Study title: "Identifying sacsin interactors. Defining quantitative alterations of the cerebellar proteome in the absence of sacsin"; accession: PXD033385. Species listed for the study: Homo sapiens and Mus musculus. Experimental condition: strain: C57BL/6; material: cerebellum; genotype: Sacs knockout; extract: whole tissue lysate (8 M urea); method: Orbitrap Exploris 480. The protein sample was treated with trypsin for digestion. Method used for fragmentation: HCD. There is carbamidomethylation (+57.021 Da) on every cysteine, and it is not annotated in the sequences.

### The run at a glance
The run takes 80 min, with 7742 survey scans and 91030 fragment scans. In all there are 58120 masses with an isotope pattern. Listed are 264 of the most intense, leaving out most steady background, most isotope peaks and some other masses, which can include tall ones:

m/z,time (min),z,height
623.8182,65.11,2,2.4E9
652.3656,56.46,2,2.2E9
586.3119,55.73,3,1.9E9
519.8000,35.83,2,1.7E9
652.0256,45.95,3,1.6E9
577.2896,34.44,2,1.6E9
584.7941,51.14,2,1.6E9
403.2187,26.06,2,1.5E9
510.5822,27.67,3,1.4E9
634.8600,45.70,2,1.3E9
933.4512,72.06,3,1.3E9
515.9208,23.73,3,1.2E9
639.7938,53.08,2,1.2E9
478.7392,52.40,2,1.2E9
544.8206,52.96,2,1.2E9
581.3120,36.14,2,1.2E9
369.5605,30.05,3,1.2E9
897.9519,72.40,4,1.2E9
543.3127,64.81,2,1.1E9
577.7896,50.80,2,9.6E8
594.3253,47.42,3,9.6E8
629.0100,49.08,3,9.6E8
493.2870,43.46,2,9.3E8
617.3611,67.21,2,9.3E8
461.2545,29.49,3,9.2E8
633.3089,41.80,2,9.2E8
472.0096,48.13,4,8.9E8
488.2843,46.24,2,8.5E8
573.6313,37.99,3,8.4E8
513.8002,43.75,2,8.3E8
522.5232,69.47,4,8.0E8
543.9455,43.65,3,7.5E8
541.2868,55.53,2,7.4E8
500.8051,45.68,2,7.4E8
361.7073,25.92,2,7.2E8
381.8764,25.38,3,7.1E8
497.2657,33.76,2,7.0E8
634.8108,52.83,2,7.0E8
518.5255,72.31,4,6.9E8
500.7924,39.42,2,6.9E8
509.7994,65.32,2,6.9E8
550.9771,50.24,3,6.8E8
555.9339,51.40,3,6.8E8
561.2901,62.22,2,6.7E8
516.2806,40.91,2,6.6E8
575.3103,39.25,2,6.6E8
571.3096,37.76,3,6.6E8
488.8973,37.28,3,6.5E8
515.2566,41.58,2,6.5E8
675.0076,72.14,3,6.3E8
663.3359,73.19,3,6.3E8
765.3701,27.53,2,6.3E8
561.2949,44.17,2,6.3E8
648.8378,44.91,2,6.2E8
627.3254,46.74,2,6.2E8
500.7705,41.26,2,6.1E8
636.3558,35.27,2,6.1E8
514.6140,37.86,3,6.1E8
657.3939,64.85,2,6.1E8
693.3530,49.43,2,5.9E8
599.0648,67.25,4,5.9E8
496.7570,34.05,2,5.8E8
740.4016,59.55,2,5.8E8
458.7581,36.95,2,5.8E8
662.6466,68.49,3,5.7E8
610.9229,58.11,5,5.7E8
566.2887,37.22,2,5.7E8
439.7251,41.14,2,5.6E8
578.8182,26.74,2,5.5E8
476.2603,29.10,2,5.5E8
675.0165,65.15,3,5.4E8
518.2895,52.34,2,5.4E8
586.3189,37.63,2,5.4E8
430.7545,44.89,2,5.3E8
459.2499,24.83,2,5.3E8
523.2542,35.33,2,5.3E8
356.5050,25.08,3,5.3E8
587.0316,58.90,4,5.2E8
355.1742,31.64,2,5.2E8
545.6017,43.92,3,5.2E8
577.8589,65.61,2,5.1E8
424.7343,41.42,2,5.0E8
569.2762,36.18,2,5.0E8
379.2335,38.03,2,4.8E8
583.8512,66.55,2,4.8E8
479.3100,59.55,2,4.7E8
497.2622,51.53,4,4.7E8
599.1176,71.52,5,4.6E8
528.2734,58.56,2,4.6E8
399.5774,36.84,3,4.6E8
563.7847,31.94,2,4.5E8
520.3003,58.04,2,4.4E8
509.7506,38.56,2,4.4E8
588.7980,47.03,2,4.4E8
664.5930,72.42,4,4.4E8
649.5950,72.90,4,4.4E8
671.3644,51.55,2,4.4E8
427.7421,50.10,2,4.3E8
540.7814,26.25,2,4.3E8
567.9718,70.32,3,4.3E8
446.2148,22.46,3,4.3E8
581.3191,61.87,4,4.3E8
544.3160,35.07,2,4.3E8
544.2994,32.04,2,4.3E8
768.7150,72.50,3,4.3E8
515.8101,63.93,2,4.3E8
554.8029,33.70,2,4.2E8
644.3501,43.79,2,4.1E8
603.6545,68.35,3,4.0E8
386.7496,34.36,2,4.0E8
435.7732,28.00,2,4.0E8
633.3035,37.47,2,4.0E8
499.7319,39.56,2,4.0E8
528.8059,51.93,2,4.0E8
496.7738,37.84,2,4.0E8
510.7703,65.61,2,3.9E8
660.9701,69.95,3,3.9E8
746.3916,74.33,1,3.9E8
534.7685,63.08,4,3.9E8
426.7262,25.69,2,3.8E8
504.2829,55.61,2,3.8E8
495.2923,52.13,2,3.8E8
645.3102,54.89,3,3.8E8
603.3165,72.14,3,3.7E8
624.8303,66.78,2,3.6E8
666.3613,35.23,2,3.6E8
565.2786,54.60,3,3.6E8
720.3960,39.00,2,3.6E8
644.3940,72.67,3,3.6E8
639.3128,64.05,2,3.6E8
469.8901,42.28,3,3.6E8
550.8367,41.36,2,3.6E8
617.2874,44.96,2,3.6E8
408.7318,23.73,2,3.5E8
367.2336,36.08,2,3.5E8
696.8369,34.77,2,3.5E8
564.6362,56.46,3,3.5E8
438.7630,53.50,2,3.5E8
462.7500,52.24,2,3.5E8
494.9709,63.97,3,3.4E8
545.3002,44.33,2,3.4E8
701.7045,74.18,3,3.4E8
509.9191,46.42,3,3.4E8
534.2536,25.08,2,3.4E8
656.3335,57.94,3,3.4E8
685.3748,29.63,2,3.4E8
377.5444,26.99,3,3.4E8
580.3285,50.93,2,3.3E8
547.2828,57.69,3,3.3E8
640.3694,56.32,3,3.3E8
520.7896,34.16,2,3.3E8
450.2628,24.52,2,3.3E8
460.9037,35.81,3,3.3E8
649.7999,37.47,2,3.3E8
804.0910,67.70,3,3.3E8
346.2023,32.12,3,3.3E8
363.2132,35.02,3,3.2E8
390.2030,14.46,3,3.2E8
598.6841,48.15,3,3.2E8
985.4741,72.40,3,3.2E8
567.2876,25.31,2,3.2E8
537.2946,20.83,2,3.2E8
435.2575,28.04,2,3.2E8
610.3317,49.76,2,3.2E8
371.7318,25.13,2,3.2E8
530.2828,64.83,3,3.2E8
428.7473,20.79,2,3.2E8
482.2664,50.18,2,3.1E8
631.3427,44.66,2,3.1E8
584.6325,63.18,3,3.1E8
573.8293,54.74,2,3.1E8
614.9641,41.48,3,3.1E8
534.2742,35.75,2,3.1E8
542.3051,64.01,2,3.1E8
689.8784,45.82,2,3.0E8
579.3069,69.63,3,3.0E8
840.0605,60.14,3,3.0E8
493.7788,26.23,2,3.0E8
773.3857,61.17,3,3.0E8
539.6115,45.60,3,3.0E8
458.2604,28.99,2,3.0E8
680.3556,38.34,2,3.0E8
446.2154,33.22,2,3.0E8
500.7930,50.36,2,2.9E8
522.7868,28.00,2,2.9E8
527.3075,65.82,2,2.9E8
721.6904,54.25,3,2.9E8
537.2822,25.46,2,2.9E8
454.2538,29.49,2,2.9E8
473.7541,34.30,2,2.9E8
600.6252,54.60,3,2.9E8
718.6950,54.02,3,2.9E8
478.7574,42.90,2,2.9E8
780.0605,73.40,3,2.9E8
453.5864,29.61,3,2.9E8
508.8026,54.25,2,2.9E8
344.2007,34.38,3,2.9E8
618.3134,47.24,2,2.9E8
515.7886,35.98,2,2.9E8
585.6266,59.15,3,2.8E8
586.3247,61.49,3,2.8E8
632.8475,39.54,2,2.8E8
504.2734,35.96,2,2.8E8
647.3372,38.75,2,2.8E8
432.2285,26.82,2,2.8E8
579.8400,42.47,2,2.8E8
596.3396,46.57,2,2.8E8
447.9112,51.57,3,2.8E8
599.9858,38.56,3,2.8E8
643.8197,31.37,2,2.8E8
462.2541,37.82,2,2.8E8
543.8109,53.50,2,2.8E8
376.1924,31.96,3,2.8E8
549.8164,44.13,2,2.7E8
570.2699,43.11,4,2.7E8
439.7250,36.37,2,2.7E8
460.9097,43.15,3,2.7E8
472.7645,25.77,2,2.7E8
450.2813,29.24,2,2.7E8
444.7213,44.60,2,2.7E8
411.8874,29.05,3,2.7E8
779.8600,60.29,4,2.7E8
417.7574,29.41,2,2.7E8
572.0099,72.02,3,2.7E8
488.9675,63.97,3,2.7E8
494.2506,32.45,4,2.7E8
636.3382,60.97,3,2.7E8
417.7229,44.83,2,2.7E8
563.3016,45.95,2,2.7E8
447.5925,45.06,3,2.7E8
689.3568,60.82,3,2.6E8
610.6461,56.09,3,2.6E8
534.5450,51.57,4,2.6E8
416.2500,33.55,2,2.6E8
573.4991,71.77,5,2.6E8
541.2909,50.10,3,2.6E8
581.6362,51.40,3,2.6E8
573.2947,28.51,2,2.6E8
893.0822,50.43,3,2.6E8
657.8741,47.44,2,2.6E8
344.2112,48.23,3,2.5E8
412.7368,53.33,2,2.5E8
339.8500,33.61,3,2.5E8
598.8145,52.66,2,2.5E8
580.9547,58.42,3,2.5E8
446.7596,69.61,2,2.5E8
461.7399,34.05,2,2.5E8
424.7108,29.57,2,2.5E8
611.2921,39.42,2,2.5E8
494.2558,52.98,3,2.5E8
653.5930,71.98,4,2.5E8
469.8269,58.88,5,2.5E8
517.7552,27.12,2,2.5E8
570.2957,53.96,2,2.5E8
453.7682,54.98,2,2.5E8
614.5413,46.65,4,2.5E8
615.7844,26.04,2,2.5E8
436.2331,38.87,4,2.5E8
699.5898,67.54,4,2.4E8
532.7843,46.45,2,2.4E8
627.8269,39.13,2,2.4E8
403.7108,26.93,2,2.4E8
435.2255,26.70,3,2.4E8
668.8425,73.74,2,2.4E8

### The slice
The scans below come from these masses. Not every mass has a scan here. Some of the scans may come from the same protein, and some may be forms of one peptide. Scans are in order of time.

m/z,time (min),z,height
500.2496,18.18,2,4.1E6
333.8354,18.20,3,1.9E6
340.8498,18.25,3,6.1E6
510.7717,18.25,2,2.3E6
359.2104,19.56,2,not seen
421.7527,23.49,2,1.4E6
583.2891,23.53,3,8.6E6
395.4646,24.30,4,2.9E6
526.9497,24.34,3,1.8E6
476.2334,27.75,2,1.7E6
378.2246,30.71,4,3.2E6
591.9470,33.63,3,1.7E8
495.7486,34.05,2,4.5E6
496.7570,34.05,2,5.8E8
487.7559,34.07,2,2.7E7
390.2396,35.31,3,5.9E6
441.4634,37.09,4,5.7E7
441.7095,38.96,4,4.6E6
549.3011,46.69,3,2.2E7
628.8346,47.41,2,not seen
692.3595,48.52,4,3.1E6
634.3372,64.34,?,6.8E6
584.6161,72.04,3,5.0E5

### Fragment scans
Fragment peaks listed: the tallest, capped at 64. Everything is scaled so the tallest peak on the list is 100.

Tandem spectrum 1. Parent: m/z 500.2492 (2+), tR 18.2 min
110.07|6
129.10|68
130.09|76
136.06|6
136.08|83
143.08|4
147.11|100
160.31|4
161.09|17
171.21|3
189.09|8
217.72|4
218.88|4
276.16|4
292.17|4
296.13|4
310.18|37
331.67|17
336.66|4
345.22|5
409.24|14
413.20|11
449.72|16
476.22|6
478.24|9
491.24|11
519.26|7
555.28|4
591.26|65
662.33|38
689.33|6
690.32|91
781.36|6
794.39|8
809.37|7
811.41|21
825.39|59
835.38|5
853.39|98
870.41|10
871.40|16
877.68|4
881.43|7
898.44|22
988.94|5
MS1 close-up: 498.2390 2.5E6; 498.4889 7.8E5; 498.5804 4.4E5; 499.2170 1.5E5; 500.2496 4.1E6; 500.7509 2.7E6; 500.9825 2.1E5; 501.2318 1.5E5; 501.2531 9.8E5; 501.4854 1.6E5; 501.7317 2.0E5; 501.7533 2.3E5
Hits:
1. TSMRDVYK (prob. 99%)
From: Rab GDP dissociation inhibitor beta (Gdi2, Q61598)
Annotated peaks: y1-H2O+ at 129.10 | y1-NH3+ at 130.09 | immonium Y at 136.08 | y1+ at 147.11 | a2+ at 161.09 | b2+ at 189.09 | y2-H2O+ at 292.17 | b5++ at 296.13 | y2+ at 310.18 | b6-H2O++ at 336.66 | y3+ at 409.24 | y7++ at 449.72 | b4+ at 476.22 | p-H2O++ at 491.24 | b5+ at 591.26 | a6+ at 662.33 | b6+ at 690.32 | y6-NH3+ at 794.39 | y6+ at 811.41 | a7+ at 825.39 | b7-H2O+ at 835.38 | b7+ at 853.39 | y7+ at 898.44

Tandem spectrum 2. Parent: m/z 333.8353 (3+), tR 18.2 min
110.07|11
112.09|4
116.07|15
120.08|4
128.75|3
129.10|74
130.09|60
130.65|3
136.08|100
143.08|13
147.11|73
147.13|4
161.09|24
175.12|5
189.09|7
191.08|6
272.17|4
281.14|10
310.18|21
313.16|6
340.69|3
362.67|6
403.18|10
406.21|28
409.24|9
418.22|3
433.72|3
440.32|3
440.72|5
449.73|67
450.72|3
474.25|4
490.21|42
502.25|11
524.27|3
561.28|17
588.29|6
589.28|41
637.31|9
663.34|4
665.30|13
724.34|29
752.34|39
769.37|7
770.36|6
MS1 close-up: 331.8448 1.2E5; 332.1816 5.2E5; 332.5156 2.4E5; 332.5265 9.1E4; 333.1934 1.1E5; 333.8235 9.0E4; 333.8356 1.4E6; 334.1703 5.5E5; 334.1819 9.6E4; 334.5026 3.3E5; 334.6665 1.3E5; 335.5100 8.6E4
The same neutral mass as scan 1, in a different charge state and at about the same time. Shared peaks include scan 1's b2+, y1+, y2+, y3+ and y7++.
Hits:
1. TSMRDVYK (prob. 99%)
From: Rab GDP dissociation inhibitor beta (Gdi2, Q61598)
Annotated peaks: immonium R-NH3 at 112.09 | y1-H2O+ at 129.10 | y1-NH3+ at 130.09 | immonium Y at 136.08 | y1+ at 147.11 | a2+ at 161.09 | b2+ at 189.09 | y2+ at 310.18 | y5++ at 340.69 | internal MRD at 403.18 | y6++ at 406.21 | y3+ at 409.24 | y7-H2O++ at 440.72 | y7++ at 449.73 | internal SMRD at 490.21 | internal MRDV at 502.25 | y4+ at 524.27 | y5-NH3+ at 663.34

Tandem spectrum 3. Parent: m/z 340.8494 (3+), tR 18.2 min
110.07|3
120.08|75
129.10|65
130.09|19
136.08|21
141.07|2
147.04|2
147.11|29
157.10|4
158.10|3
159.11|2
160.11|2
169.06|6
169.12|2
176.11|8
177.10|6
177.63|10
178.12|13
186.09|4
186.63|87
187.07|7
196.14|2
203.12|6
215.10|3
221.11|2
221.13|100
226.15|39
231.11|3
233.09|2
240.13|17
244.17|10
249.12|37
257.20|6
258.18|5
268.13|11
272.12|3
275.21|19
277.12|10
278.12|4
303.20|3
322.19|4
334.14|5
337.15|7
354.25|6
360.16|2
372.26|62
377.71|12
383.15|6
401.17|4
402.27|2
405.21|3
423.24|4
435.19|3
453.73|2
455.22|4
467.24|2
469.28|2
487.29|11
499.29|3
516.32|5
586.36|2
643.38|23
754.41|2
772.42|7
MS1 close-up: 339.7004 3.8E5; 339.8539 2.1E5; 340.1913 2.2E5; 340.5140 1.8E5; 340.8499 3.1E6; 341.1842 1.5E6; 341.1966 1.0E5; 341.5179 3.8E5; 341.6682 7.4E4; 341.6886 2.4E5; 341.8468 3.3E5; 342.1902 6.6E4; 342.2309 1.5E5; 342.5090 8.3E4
Hits:
1. TFEGVDPKK (prob. 99%)
From: Rab GDP dissociation inhibitor beta (Gdi2, Q61598)
Annotated peaks: immonium F at 120.08 | y1-H2O+ at 129.10 | y1-NH3+ at 130.09 | y1+ at 147.11 | internal GV at 157.10 | internal EG-H2O at 169.06 | y3-NH3++ at 178.12 | y3++ at 186.63 | internal EG at 187.07 | internal VD at 215.10 | a2+ at 221.13 | internal PK at 226.15 | b2-H2O+ at 231.11 | b2+ at 249.12 | y2-H2O+ at 257.20 | y2-NH3+ at 258.18 | internal GVD at 272.12 | y2+ at 275.21 | internal FE at 277.12 | y6++ at 322.19 | internal FEG at 334.14 | y3-H2O+ at 354.25 | b3-H2O+ at 360.16 | y3+ at 372.26 | y7-H2O++ at 377.71 | internal EGVD at 401.17 | b4+ at 435.19 | y4-H2O+ at 469.28 | y4+ at 487.29 | y5+ at 586.36 | y6+ at 643.38 | y7-H2O+ at 754.41 | y7+ at 772.42

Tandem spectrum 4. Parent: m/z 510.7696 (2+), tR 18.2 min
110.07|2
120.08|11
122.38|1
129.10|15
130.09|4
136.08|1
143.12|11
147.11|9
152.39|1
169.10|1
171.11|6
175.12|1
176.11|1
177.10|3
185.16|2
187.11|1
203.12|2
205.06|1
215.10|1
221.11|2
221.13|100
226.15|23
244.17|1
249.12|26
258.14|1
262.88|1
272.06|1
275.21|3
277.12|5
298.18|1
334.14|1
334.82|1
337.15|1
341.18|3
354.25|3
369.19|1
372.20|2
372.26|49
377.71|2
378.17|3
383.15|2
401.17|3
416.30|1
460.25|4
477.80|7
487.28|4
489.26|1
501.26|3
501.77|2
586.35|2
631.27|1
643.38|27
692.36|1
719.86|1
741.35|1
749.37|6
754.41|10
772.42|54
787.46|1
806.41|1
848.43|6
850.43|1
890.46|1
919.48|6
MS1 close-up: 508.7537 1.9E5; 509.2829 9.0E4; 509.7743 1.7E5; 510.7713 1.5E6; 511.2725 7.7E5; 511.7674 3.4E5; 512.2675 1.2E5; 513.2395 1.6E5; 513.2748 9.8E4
Same neutral mass as scan 3, in a different charge state and at about the same time. Recurring here: that scan's b2+, y1+, y2+, y3+, y4+, y5+, y6+ and y7+.
Hits:
1. TFEGVDPKK (prob. 99%)
From: Rab GDP dissociation inhibitor beta (Gdi2, Q61598)
Annotated peaks: immonium F at 120.08 | y1-H2O+ at 129.10 | y1-NH3+ at 130.09 | y1+ at 147.11 | internal VD-CO at 187.11 | internal VD at 215.10 | a2+ at 221.13 | internal PK at 226.15 | b2+ at 249.12 | y2+ at 275.21 | internal FE at 277.12 | internal DPK at 341.18 | y3-H2O+ at 354.25 | y3+ at 372.26 | b3+ at 378.17 | internal EGVD at 401.17 | y8++ at 460.25 | y4+ at 487.28 | p-H2O++ at 501.77 | y5+ at 586.35 | b6-H2O+ at 631.27 | y6+ at 643.38 | y7-H2O+ at 754.41 | y7+ at 772.42 | y8+ at 919.48

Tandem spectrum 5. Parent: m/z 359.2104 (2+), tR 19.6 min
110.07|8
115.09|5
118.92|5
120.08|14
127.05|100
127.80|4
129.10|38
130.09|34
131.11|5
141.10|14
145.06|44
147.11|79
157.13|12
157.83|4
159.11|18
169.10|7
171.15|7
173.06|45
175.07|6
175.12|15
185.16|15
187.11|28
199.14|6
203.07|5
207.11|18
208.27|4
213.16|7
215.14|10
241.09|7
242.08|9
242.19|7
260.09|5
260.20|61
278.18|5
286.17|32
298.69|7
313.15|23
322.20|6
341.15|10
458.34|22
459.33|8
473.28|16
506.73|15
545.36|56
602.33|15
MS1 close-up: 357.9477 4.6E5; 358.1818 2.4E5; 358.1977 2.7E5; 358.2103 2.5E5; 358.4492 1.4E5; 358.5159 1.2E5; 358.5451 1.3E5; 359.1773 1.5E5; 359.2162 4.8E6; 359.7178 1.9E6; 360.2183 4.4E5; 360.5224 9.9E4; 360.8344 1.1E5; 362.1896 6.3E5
Hits:
1. GDSVVLK (prob. 90%)
From: Immunoglobulin superfamily member 8 (Igsf8, Q8R366) (or a close relative)
Annotated peaks: y1-H2O+ at 129.10 | y1-NH3+ at 130.09 | a2+ at 145.06 | y1+ at 147.11 | internal SV-CO at 159.11 | internal SV-H2O at 169.10 | internal VV-CO at 171.15 | b2+ at 173.06 | internal DS-CO at 175.07 | internal VL-CO at 185.16 | internal SV at 187.11 | internal VV at 199.14 | internal DS at 203.07 | internal VL at 213.16 | b3-H2O+ at 242.08 | y2-H2O+ at 242.19 | b3+ at 260.09 | y2+ at 260.20 | internal SVV at 286.17 | b4-H2O+ at 341.15 | y4+ at 458.34 | y5+ at 545.36

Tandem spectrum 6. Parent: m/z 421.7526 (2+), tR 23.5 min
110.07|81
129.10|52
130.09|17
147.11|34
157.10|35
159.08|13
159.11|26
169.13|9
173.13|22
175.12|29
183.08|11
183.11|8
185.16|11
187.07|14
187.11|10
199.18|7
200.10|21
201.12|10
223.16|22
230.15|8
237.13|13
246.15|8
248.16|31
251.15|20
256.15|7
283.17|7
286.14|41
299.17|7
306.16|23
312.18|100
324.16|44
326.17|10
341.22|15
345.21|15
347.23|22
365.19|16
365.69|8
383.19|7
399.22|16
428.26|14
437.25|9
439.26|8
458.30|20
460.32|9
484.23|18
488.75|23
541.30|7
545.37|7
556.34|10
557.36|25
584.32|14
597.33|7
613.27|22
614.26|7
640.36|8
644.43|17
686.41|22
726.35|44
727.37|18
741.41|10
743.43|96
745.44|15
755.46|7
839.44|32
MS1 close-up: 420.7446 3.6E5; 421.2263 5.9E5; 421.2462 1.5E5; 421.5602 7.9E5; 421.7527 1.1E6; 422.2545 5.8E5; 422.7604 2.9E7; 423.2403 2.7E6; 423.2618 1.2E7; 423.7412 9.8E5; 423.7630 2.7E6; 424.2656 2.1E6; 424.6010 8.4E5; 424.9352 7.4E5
Hits:
1. [+43.0058]-LEPIISK (prob. 90%)
From: Aldehyde oxidase (AOX1, Q06278, Homo sapiens)
Annotated peaks: a1+ at 129.10 | y1-NH3+ at 130.09 | y1+ at 147.11 | b1+ at 157.10 | b2+ at 286.14 | y3+ at 347.23 | b3+ at 383.19 | y4+ at 460.32 | y5+ at 557.36 | y6+ at 686.41

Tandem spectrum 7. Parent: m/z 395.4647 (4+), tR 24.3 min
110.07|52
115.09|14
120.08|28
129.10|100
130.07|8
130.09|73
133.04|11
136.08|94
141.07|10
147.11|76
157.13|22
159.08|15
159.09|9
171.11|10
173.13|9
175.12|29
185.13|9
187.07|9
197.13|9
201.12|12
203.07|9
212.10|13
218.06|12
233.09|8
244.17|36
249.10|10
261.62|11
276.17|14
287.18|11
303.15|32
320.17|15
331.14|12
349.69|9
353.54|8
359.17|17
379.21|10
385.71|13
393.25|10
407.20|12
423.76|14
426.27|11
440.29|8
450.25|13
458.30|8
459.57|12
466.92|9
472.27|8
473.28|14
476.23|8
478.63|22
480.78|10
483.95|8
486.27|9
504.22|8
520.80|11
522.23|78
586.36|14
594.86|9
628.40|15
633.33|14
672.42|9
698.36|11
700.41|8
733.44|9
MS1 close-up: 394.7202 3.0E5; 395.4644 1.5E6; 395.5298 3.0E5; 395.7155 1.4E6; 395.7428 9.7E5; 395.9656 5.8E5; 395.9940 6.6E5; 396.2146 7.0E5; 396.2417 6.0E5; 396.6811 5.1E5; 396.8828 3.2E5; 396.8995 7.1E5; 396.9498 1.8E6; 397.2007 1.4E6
Hits:
1. YRSDPNLARYPVK (prob. 99%)
From: Regulating synaptic membrane exocytosis 1 (Rims1, F6VBV0) (or a close relative)
Annotated peaks: y1-H2O+ at 129.10 | y1-NH3+ at 130.09 | immonium Y at 136.08 | y1+ at 147.11 | b4++ at 261.62 | b2-NH3+ at 303.15 | b2+ at 320.17 | internal RSD at 359.17 | a3+ at 379.21 | b3+ at 407.20 | y7++ at 423.76 | y8-NH3++ at 472.27 | y8++ at 480.78 | b4-H2O+ at 504.22 | y9-NH3++ at 520.80 | b4+ at 522.23 | y6+ at 733.44

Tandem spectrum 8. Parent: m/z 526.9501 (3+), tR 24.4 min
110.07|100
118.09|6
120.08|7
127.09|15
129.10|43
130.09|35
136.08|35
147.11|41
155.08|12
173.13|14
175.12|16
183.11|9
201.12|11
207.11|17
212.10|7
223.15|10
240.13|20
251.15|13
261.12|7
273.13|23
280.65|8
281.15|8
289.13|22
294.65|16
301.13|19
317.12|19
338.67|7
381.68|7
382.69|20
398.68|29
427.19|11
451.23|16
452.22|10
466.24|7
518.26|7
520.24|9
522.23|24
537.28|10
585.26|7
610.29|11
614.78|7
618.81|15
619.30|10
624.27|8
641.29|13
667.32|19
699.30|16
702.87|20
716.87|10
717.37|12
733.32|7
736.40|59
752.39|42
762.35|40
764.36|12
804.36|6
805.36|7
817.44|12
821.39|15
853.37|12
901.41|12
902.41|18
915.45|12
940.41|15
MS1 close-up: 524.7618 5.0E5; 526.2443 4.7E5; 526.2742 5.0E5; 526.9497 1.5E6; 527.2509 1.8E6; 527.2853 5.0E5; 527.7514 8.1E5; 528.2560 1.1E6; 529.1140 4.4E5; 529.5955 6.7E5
Hits:
1. YRSDPNLARYPVK (prob. 90%)
From: Regulating synaptic membrane exocytosis 1 (Rims1, F6VBV0) (or a close relative)
Annotated peaks: y1-H2O+ at 129.10 | y1-NH3+ at 130.09 | immonium Y at 136.08 | y1+ at 147.11 | b4+ at 522.23 | b9++ at 537.28 | b10-NH3++ at 610.29 | b10++ at 618.81 | b12++ at 716.87 | b12++ M+1 at 717.37 | b6+ at 733.32

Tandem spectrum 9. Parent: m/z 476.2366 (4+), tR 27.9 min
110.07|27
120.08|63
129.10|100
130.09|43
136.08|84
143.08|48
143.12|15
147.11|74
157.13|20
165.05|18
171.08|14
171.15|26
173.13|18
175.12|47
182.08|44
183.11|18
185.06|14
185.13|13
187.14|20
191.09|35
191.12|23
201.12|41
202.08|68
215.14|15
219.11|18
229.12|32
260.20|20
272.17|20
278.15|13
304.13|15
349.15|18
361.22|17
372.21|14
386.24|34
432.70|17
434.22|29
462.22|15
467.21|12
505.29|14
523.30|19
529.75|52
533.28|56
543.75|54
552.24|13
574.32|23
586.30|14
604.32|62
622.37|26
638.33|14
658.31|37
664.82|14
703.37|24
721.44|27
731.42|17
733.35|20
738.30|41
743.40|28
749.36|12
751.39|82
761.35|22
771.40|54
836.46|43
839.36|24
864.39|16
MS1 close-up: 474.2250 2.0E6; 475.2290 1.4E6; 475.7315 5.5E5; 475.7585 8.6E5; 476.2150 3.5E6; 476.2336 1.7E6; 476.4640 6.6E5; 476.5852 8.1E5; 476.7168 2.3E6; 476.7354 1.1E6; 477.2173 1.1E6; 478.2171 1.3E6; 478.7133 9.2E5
Hits:
1. KYDTDRSGYIEANELK (prob. 90%)
From: Calretinin (Calb2, Q08331)
Annotated peaks: y1-H2O+ at 129.10 | y1-NH3+ at 130.09 | immonium Y at 136.08 | y1+ at 147.11 | y2+ at 260.20 | y3-NH3+ at 372.21 | b8++ at 462.22 | b9++ at 543.75 | y5+ at 574.32 | b11++ at 664.82 | y6+ at 703.37 | b6-H2O+ at 761.35

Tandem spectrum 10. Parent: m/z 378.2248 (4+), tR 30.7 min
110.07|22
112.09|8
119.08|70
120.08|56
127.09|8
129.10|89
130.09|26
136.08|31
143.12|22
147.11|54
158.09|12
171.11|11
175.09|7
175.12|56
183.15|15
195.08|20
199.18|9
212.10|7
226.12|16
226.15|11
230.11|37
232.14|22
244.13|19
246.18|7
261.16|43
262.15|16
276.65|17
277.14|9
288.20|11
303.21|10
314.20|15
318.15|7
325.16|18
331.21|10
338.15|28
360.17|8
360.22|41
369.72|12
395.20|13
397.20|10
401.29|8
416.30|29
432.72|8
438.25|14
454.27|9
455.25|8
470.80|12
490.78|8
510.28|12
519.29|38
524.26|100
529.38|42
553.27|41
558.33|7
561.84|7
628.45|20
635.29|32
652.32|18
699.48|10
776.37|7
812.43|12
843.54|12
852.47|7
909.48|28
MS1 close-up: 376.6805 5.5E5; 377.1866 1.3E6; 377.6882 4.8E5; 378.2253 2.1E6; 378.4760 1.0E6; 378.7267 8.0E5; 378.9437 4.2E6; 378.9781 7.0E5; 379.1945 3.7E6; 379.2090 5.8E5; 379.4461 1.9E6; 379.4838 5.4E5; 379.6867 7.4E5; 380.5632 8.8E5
Hits:
1. QGRLDPGSAVLLRK (prob. 98%)
From: Regulating synaptic membrane exocytosis 1 (Rims1, F6VBV0)
Annotated peaks: immonium R-NH3 at 112.09 | y1-H2O+ at 129.10 | y1-NH3+ at 130.09 | y1+ at 147.11 | a2+ at 158.09 | b5-H2O++ at 276.65 | b5-NH3++ at 277.14 | y2+ at 303.21 | y9+++ at 314.20 | b3-NH3+ at 325.16 | b8-H2O++ at 397.20 | y3+ at 416.30 | b9-H2O++ at 432.72 | b4-NH3+ at 438.25 | y9++ at 470.80 | y4+ at 529.38 | b5-NH3+ at 553.27 | y5+ at 628.45 | y6+ at 699.48 | y8+ at 843.54

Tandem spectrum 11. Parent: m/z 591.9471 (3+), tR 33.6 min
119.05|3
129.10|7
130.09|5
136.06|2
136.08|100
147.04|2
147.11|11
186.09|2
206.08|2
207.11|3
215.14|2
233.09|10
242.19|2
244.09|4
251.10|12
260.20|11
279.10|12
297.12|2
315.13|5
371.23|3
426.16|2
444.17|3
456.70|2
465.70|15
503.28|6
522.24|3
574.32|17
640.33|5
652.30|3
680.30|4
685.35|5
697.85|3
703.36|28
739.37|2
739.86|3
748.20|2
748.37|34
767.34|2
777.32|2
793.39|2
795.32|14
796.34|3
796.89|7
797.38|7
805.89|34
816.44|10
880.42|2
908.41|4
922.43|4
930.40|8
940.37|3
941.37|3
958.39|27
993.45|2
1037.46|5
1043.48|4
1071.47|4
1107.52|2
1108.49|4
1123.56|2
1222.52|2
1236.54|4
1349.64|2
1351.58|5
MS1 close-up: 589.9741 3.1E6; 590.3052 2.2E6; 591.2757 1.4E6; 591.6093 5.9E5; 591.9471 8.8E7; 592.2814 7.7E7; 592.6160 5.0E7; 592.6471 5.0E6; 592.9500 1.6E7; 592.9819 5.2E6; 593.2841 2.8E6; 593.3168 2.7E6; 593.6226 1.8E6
Compared with scan 9, the neutral mass is about 128.10 Da lighter. The peaks in common include that scan's y1+, y2+, y5+ and y6+.
Hits:
1. YDTDRSGYIEANELK (prob. 99%)
From: Calretinin (Calb2, Q08331)
Annotated peaks: y1-H2O+ at 129.10 | y1-NH3+ at 130.09 | immonium Y at 136.08 | y1+ at 147.11 | internal AN at 186.09 | y2-H2O+ at 242.19 | internal NE at 244.09 | a2+ at 251.10 | y2+ at 260.20 | b2+ at 279.10 | internal EAN-H2O at 297.12 | internal EAN at 315.13 | y3-H2O+ at 371.23 | internal EANE at 444.17 | y4+ at 503.28 | y5+ at 574.32 | y11++ at 640.33 | y6-H2O+ at 685.35 | y12++ at 697.85 | y6+ at 703.36 | y13-H2O++ at 739.37 | y13-NH3++ at 739.86 | y13++ at 748.37 | a7+ at 767.34 | b7-H2O+ at 777.32 | b7+ at 795.32 | y14-NH3++ at 797.38 | y14++ at 805.89 | y7+ at 816.44 | a8+ at 930.40 | b8-H2O+ at 940.37 | b8-NH3+ at 941.37 | b8+ at 958.39 | a9+ at 1043.48 | b9+ at 1071.47 | y10+ at 1123.56

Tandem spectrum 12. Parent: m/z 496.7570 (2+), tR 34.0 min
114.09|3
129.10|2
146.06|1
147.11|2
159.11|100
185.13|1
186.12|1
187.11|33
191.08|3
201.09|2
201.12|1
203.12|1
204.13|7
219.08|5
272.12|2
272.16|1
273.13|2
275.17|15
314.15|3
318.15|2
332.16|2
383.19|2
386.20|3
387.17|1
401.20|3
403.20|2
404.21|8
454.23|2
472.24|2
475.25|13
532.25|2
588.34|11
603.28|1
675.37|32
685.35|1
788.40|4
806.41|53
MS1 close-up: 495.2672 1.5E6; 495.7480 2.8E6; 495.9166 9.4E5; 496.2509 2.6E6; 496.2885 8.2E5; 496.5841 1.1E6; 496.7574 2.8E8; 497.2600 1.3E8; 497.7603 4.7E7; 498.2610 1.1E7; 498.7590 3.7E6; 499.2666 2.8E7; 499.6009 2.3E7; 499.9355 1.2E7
Hits:
1. SVMSLAEAGK (prob. 99%)
From: Calretinin (Calb2, Q08331)
Annotated peaks: y1-H2O+ at 129.10 | y1+ at 147.11 | a2+ at 159.11 | internal LA at 185.13 | y2-H2O+ at 186.12 | b2+ at 187.11 | internal MS-CO at 191.08 | internal AE at 201.09 | internal SL at 201.12 | y2+ at 204.13 | internal MS at 219.08 | internal AEA at 272.12 | internal SLA at 272.16 | y3+ at 275.17 | b3+ at 318.15 | internal MSL at 332.16 | y4-H2O+ at 386.20 | b4-H2O+ at 387.17 | internal SLAE at 401.20 | internal MSLA at 403.20 | y4+ at 404.21 | y5+ at 475.25 | y6+ at 588.34 | y7+ at 675.37 | y8-H2O+ at 788.40 | y8+ at 806.41

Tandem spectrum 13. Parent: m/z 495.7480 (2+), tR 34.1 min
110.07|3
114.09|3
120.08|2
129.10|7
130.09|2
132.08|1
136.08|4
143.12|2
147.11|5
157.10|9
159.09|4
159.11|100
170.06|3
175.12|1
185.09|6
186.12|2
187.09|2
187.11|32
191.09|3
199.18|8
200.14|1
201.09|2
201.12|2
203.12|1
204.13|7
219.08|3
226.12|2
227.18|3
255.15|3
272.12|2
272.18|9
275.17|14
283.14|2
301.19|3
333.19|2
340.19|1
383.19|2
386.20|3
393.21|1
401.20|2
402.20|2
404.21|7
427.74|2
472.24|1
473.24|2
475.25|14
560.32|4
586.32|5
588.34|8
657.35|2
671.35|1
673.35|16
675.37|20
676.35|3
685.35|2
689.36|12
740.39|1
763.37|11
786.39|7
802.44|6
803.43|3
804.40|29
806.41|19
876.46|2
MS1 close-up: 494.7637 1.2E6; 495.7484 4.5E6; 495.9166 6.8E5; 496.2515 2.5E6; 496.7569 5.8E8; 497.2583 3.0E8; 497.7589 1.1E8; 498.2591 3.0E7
Relative to scan 12, the neutral mass is about 2.02 Da lighter. The peaks in common include that scan's b2+, y1+, y2+, y3+, y4+, y5+ and y6+. Shifted by that mass: scan 12's y8+ to 804.40.
Hits:
1. SVM[+15.9949]S[-18.0106]LAEAGK (prob. 90%)
From: Calretinin (Calb2, Q08331)
Annotated peaks: y1-H2O+ at 129.10 | y1-NH3+ at 130.09 | y1+ at 147.11 | a2+ at 159.11 | y2-H2O+ at 186.12 | b2+ at 187.11 | internal AE at 201.09 | y2+ at 204.13 | internal AEA at 272.12 | y3+ at 275.17 | internal S[-18.0106]LAE at 383.19 | y4-H2O+ at 386.20 | y4+ at 404.21 | y5+ at 475.25 | y6+ at 588.34 | y7+ at 657.35 | y8-H2O+ at 786.39 | y8+ at 804.40

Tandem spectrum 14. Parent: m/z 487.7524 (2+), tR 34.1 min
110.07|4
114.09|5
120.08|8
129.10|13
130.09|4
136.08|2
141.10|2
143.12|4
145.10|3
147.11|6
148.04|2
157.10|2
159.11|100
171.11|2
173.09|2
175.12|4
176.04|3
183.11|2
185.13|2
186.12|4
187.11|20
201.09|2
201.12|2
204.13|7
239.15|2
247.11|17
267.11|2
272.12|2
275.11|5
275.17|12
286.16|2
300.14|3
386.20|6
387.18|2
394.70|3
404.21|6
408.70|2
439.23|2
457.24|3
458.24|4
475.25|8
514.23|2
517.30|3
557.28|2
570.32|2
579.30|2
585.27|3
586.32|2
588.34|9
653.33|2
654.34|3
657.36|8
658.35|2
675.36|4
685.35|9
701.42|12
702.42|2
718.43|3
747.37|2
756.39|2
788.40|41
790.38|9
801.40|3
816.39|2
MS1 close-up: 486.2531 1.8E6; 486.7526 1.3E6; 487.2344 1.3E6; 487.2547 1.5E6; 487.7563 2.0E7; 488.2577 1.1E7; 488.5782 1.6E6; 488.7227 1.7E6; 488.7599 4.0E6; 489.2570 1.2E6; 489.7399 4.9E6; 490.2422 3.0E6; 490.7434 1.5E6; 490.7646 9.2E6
Against scan 13, the neutral mass is about 15.99 Da lighter. Recurring here: scan 13's b2+, y1+, y2+, y3+, y4+, y5+, y6+ and y7+. Moved by the same mass: scan 13's y8+ to 788.40.
Hits:
1. SVMS[-18.0106]LAEAGK (prob. 70%)
From: Calretinin (Calb2, Q08331), if the peptide is right
Annotated peaks: y1-H2O+ at 129.10 | y1-NH3+ at 130.09 | y1+ at 147.11 | a2+ at 159.11 | internal AE-CO at 173.09 | internal S[-18.0106]L at 183.11 | internal LA at 185.13 | y2-H2O+ at 186.12 | b2+ at 187.11 | internal AE at 201.09 | y2+ at 204.13 | internal AEA at 272.12 | y3+ at 275.17 | y6-NH3++ at 286.16 | b3-H2O+ at 300.14 | y4-H2O+ at 386.20 | y8++ at 394.70 | y4+ at 404.21 | y5-H2O+ at 457.24 | y5+ at 475.25 | y6-H2O+ at 570.32 | y6+ at 588.34 | y7+ at 657.36 | y8+ at 788.40

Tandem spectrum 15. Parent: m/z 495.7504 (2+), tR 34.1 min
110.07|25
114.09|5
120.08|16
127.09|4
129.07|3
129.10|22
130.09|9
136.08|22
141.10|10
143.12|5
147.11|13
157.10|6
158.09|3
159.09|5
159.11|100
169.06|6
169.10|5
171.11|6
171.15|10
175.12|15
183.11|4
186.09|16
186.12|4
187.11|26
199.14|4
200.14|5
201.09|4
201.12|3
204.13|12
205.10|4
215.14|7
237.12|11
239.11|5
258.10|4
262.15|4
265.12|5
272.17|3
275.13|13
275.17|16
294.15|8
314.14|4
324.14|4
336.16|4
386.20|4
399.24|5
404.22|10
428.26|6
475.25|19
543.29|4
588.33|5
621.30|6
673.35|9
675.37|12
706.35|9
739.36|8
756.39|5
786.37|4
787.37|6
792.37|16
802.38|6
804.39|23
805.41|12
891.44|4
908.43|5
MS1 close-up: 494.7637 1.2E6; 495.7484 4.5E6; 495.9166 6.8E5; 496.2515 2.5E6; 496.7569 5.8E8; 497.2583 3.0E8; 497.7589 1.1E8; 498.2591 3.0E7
Same precursor as scan 13 and at about the same time. Recurring here: scan 13's b2+, y1+, y2+, y3+, y4+, y5+, y6+ and y8+.
Hits:
1. SVM[+15.9949]S[-18.0106]LAEAGK (prob. 70%)
2. S[-18.0106]VM[+15.9949]SLAEAGK (prob. 20%)
From: Calretinin (Calb2, Q08331)
Annotated peaks (top candidate): y1-H2O+ at 129.10 | y1-NH3+ at 130.09 | y1+ at 147.11 | a2+ at 159.11 | b2-H2O+ at 169.10 | y2-H2O+ at 186.12 | b2+ at 187.11 | y2+ at 204.13 | y3+ at 275.17 | y4-H2O+ at 386.20 | y4+ at 404.22 | y5+ at 475.25 | y6+ at 588.33 | b8+ at 787.37 | y8+ at 804.39

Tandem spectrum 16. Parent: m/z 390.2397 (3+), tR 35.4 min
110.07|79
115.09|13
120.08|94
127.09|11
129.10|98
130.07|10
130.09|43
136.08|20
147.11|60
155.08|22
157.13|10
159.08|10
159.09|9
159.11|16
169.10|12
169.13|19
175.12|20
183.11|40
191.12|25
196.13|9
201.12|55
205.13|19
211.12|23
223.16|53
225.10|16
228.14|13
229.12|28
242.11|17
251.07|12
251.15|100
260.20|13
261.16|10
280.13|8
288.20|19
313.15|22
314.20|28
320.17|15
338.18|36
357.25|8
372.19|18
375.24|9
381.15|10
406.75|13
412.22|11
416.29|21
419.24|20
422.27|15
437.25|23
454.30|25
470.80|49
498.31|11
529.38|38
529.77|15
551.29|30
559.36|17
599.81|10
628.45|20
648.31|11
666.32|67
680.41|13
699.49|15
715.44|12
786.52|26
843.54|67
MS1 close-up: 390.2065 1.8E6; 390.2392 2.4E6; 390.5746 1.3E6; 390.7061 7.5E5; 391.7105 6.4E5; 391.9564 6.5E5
Against scan 10, this peptide measures about 341.17 Da lighter. Recurring here: scan 10's y1+, y3+, y4+, y5+, y6+, y8+, y9++ and y9+++.
Hits:
1. LDPGSAVLLRK (prob. 98%)
From: Regulating synaptic membrane exocytosis 1 (Rims1, F6VBV0)
Annotated peaks: y1-H2O+ at 129.10 | y1-NH3+ at 130.09 | y1+ at 147.11 | a2+ at 201.12 | b2+ at 229.12 | internal PGS at 242.11 | internal PGSA at 313.15 | y9+++ at 314.20 | internal PGSAV at 412.22 | y3+ at 416.29 | y8++ at 422.27 | y9++ at 470.80 | y4+ at 529.38 | y5+ at 628.45 | y6+ at 699.49 | y7+ at 786.52 | y8+ at 843.54

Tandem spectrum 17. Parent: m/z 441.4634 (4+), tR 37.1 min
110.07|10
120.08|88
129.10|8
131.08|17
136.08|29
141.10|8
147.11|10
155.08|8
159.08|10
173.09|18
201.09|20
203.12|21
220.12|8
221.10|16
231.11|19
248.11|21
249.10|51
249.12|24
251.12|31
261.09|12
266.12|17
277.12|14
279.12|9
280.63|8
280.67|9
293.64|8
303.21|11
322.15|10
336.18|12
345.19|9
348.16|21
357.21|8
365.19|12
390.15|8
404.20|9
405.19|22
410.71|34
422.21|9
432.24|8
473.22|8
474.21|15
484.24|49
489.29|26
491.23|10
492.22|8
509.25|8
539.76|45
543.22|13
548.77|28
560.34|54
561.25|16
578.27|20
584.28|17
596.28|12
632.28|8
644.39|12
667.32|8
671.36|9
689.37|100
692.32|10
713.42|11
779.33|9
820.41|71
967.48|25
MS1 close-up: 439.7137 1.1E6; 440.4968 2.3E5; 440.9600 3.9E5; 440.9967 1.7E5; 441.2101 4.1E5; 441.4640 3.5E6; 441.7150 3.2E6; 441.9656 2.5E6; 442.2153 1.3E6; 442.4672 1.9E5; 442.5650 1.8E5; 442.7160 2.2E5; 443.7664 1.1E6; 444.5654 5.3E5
Hits:
1. QHVGSSAEFMEAWRK (prob. 99%)
From: Calretinin (Calb2, Q08331)
Annotated peaks: immonium H at 110.07 | immonium F at 120.08 | y1-H2O+ at 129.10 | internal SA-CO at 131.08 | y1+ at 147.11 | internal SA at 159.08 | internal AE-CO at 173.09 | internal AE at 201.09 | b2-H2O+ at 248.11 | b2-NH3+ at 249.10 | internal EF-CO at 249.12 | internal FM-CO at 251.12 | internal ME at 261.09 | b2+ at 266.12 | internal EF at 277.12 | internal FM at 279.12 | y4++ at 280.67 | y2+ at 303.21 | y5-H2O++ at 336.18 | y5++ at 345.19 | b3-NH3+ at 348.16 | b3+ at 365.19 | b4-H2O+ at 404.20 | b4-NH3+ at 405.19 | y6++ at 410.71 | b4+ at 422.21 | y7++ at 484.24 | y3+ at 489.29 | b5-H2O+ at 491.23 | b5-NH3+ at 492.22 | b5+ at 509.25 | y8-H2O++ at 539.76 | y8++ at 548.77 | b6-H2O+ at 578.27 | y9++ at 584.28 | b6+ at 596.28 | b7+ at 667.32 | y5-H2O+ at 671.36 | y5+ at 689.37 | b8-NH3+ at 779.33 | y6+ at 820.41 | y7+ at 967.48

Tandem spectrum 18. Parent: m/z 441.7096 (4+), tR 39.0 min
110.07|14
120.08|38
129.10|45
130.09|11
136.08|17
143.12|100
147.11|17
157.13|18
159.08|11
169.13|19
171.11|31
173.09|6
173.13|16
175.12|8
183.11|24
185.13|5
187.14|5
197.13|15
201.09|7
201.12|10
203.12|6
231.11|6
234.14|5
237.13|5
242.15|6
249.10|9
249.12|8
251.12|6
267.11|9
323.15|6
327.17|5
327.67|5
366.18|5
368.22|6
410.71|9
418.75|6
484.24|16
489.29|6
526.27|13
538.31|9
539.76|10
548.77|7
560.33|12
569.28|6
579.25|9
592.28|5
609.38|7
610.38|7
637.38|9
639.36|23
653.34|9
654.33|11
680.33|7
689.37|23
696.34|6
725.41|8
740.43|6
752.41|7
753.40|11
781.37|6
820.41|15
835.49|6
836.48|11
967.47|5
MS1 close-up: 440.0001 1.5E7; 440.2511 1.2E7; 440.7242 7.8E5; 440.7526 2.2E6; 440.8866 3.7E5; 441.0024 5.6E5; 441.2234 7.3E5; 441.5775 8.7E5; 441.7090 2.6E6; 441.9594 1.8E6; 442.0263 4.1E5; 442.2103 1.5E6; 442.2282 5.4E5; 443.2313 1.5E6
Relative to scan 17, the neutral mass is about 0.98 Da heavier. Shared peaks include scan 17's y1+, y3+, y5+, y6+, y6++, y7+, y7++ and y8++. Moved by the same mass: scan 17's b2+ to 267.11, b3+ to 366.18.
Hits:
1. Q[+0.9840]HVGSSAEFMEAWRK (prob. 98%)
From: Calretinin (Calb2, Q08331)
Annotated peaks: immonium H at 110.07 | immonium F at 120.08 | y1-H2O+ at 129.10 | y1-NH3+ at 130.09 | y1+ at 147.11 | b2-H2O+ at 249.10 | b2+ at 267.11 | b3+ at 366.18 | y6++ at 410.71 | y7++ at 484.24 | y3+ at 489.29 | y8-H2O++ at 539.76 | y8++ at 548.77 | y4+ at 560.33 | b6-H2O+ at 579.25 | y5+ at 689.37 | y6+ at 820.41 | y7+ at 967.47

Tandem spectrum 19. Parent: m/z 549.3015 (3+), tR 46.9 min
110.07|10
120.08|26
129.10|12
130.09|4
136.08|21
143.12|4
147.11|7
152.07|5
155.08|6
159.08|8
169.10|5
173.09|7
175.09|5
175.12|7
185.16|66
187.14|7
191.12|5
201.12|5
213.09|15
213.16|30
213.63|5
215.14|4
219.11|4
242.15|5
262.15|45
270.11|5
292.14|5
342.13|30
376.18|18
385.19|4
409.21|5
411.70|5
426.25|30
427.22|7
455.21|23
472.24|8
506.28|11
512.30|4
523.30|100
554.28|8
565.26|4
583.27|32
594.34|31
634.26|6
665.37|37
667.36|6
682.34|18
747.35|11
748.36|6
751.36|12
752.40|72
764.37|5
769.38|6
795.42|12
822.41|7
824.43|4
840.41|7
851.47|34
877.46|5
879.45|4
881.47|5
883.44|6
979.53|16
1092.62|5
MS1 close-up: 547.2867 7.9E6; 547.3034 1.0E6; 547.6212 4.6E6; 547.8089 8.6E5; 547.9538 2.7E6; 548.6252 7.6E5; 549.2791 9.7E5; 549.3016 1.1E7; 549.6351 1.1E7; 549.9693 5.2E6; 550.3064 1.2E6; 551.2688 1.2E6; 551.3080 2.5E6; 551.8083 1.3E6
Hits:
1. VLPDELQVSAAPPGPR (prob. 99%)
From: Immunoglobulin superfamily member 8 (Igsf8, Q8R366)
Annotated peaks: internal PG at 155.08 | internal SA at 159.08 | internal AP at 169.10 | y1+ at 175.12 | a2+ at 185.16 | internal PD at 213.09 | b2+ at 213.16 | y4++ at 213.63 | internal LQ at 242.15 | y5++ at 262.15 | internal PDE at 342.13 | y4+ at 426.25 | internal LPDE at 455.21 | y5-NH3+ at 506.28 | y5+ at 523.30 | b5+ at 554.28 | internal PDELQ at 583.27 | y6+ at 594.34 | y7+ at 665.37 | b6+ at 667.36 | internal PDELQV at 682.34 | y8+ at 752.40 | b7+ at 795.42 | y9+ at 851.47 | b8-NH3+ at 877.46 | y10+ at 979.53 | y11+ at 1092.62

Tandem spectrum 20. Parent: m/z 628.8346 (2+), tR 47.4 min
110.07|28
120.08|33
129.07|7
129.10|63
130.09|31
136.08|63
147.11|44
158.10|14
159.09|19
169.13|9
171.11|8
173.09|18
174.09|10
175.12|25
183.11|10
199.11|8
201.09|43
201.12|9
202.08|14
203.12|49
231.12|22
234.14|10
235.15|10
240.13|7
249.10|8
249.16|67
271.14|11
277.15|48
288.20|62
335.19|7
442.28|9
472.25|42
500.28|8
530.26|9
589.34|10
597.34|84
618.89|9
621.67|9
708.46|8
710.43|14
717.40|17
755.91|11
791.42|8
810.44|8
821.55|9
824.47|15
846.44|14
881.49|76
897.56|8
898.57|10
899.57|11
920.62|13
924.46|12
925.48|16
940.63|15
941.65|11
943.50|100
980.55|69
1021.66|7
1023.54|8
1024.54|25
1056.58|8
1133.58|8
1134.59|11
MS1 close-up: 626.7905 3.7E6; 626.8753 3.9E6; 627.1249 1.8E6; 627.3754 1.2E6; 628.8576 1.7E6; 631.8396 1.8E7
Hits:
1. AEIPEQFGPIR (prob. 99%)
From: Echinoderm microtubule-associated protein-like 1 (Eml1, Q05BC3)
Annotated peaks: immonium F at 120.08 | a2+ at 173.09 | y1+ at 175.12 | b2+ at 201.09 | y2+ at 288.20 | y4+ at 442.28 | y8++ at 472.25 | y5+ at 589.34 | y6+ at 717.40 | y7+ at 846.44 | y8-H2O+ at 925.48 | y8+ at 943.50 | y9+ at 1056.58
Probably mixed in: IYVGNLPPDIR/2 at m/z 628.85, with b2+ at 277.15 | y4+ at 500.28 | y5+ at 597.34 | y8+ at 881.49 | y9+ at 980.55

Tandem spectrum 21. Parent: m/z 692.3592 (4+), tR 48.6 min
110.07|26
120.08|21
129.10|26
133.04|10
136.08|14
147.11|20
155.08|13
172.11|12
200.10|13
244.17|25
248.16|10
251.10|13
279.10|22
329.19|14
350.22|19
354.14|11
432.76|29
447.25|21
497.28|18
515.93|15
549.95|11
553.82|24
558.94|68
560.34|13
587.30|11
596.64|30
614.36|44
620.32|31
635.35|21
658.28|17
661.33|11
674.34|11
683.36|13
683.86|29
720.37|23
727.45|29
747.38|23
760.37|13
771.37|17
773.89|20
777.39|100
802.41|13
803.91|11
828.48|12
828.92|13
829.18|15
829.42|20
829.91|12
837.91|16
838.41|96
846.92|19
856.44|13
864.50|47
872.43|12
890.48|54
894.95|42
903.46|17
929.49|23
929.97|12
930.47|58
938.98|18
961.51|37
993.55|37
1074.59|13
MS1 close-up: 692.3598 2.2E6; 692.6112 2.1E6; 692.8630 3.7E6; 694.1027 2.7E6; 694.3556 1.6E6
Hits:
1. QAATSPSRLTVHEGQELALGCLAQTK (prob. 90%)
From: Immunoglobulin superfamily member 8 (Igsf8, Q8R366)
Annotated peaks: immonium H at 110.07 | y1-H2O+ at 129.10 | immonium C(cam) at 133.04 | y1+ at 147.11 | a2+ at 172.11 | b2+ at 200.10 | y2+ at 248.16 | y4+ at 447.25 | y5+ at 560.34 | y6+ at 720.37 | y7-NH3+ at 760.37 | b15-NH3++ at 773.89 | y7+ at 777.39 | b16-H2O++ at 837.91 | b16-NH3++ at 838.41 | b16++ at 846.92 | y24+++ at 856.44 | y8+ at 890.48 | b17-NH3++ at 894.95 | b17++ at 903.46 | b18-H2O++ at 929.97 | b18-NH3++ at 930.47 | b18++ at 938.98 | y9+ at 961.51 | y10+ at 1074.59

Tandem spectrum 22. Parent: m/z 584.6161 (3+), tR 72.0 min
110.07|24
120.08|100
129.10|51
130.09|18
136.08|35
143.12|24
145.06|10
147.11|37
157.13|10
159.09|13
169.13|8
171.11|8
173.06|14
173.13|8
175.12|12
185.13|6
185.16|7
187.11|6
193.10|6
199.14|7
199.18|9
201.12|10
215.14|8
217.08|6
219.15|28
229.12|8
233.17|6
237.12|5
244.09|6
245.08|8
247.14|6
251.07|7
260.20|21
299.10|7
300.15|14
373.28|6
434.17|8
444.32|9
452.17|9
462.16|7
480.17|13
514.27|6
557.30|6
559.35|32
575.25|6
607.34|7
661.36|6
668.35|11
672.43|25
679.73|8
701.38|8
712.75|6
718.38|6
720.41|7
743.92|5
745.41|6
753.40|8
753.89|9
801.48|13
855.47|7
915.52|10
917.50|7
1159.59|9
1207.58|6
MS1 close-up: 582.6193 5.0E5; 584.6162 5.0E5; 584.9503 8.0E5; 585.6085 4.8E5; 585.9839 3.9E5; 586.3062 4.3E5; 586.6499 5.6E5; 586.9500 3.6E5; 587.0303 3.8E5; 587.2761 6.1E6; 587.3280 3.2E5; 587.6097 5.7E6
Hits:
1. DGSGYIDENELDALLK (prob. 99%)
From: Calretinin (Calb2, Q08331)
Annotated peaks: y1-H2O+ at 129.10 | y1-NH3+ at 130.09 | immonium Y at 136.08 | a2+ at 145.06 | y1+ at 147.11 | b2+ at 173.06 | y2+ at 260.20 | b4-H2O+ at 299.10 | internal LDA at 300.15 | y3+ at 373.28 | y4+ at 444.32 | b5-H2O+ at 462.16 | b5+ at 480.17 | y9-NH3++ at 514.27 | y5+ at 559.35 | b6-H2O+ at 575.25 | y6+ at 672.43 | y12++ at 718.38 | y7+ at 801.48 | y8+ at 915.52 | y10+ at 1159.59

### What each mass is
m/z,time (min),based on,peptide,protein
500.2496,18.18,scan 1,TSMRDVYK,Gdi2
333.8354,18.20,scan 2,TSMRDVYK,Gdi2
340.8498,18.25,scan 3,TFEGVDPKK,Gdi2
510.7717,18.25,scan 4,TFEGVDPKK,Gdi2
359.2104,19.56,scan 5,GDSVVLK,Igsf8 (or a close relative)
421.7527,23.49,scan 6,[+43.0058]-LEPIISK,AOX1
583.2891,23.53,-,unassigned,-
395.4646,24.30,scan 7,YRSDPNLARYPVK,Rims1 (or a close relative)
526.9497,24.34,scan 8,YRSDPNLARYPVK,Rims1 (or a close relative)
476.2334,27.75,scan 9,KYDTDRSGYIEANELK,Calb2
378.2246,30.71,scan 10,QGRLDPGSAVLLRK,Rims1
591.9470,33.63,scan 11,YDTDRSGYIEANELK,Calb2
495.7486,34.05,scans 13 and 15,SVM[+15.9949]S[-18.0106]LAEAGK,Calb2
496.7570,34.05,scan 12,SVMSLAEAGK,Calb2
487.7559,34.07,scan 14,SVMS[-18.0106]LAEAGK (uncertain),"Calb2, if the peptide is right"
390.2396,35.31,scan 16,LDPGSAVLLRK,Rims1
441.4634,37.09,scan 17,QHVGSSAEFMEAWRK,Calb2
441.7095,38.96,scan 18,Q[+0.9840]HVGSSAEFMEAWRK,Calb2
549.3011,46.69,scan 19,VLPDELQVSAAPPGPR,Igsf8
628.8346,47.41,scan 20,AEIPEQFGPIR,Eml1
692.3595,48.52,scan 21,QAATSPSRLTVHEGQELALGCLAQTK,Igsf8
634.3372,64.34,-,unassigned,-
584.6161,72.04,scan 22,DGSGYIDENELDALLK,Calb2

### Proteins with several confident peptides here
- Scans 1, 2, 3 and 4: 2 peptides of Rab GDP dissociation inhibitor beta (Gdi2, Q61598). These scans cover residues 157-173 of its 445 residues.
- Scans 5, 19 and 21: 3 peptides of Immunoglobulin superfamily member 8 (Igsf8, Q8R366). These scans cover residues 105-111, 146-161 and 164-189 of its 611 residues. 1 of the peptides could also come from a close relative.
- Scans 7, 8, 10 and 16: 3 peptides of Regulating synaptic membrane exocytosis 1 (Rims1, F6VBV0). These scans cover residues 377-389 and 487-500 of its 1666 residues. 1 of the peptides could also come from a close relative.
- Scans 9, 11, 12, 13, 15, 17, 18 and 22: 5 peptides of Calretinin (Calb2, Q08331). These scans cover residues 104-133, 210-225 and 246-255 of its 271 residues. Scan 14 may belong here too.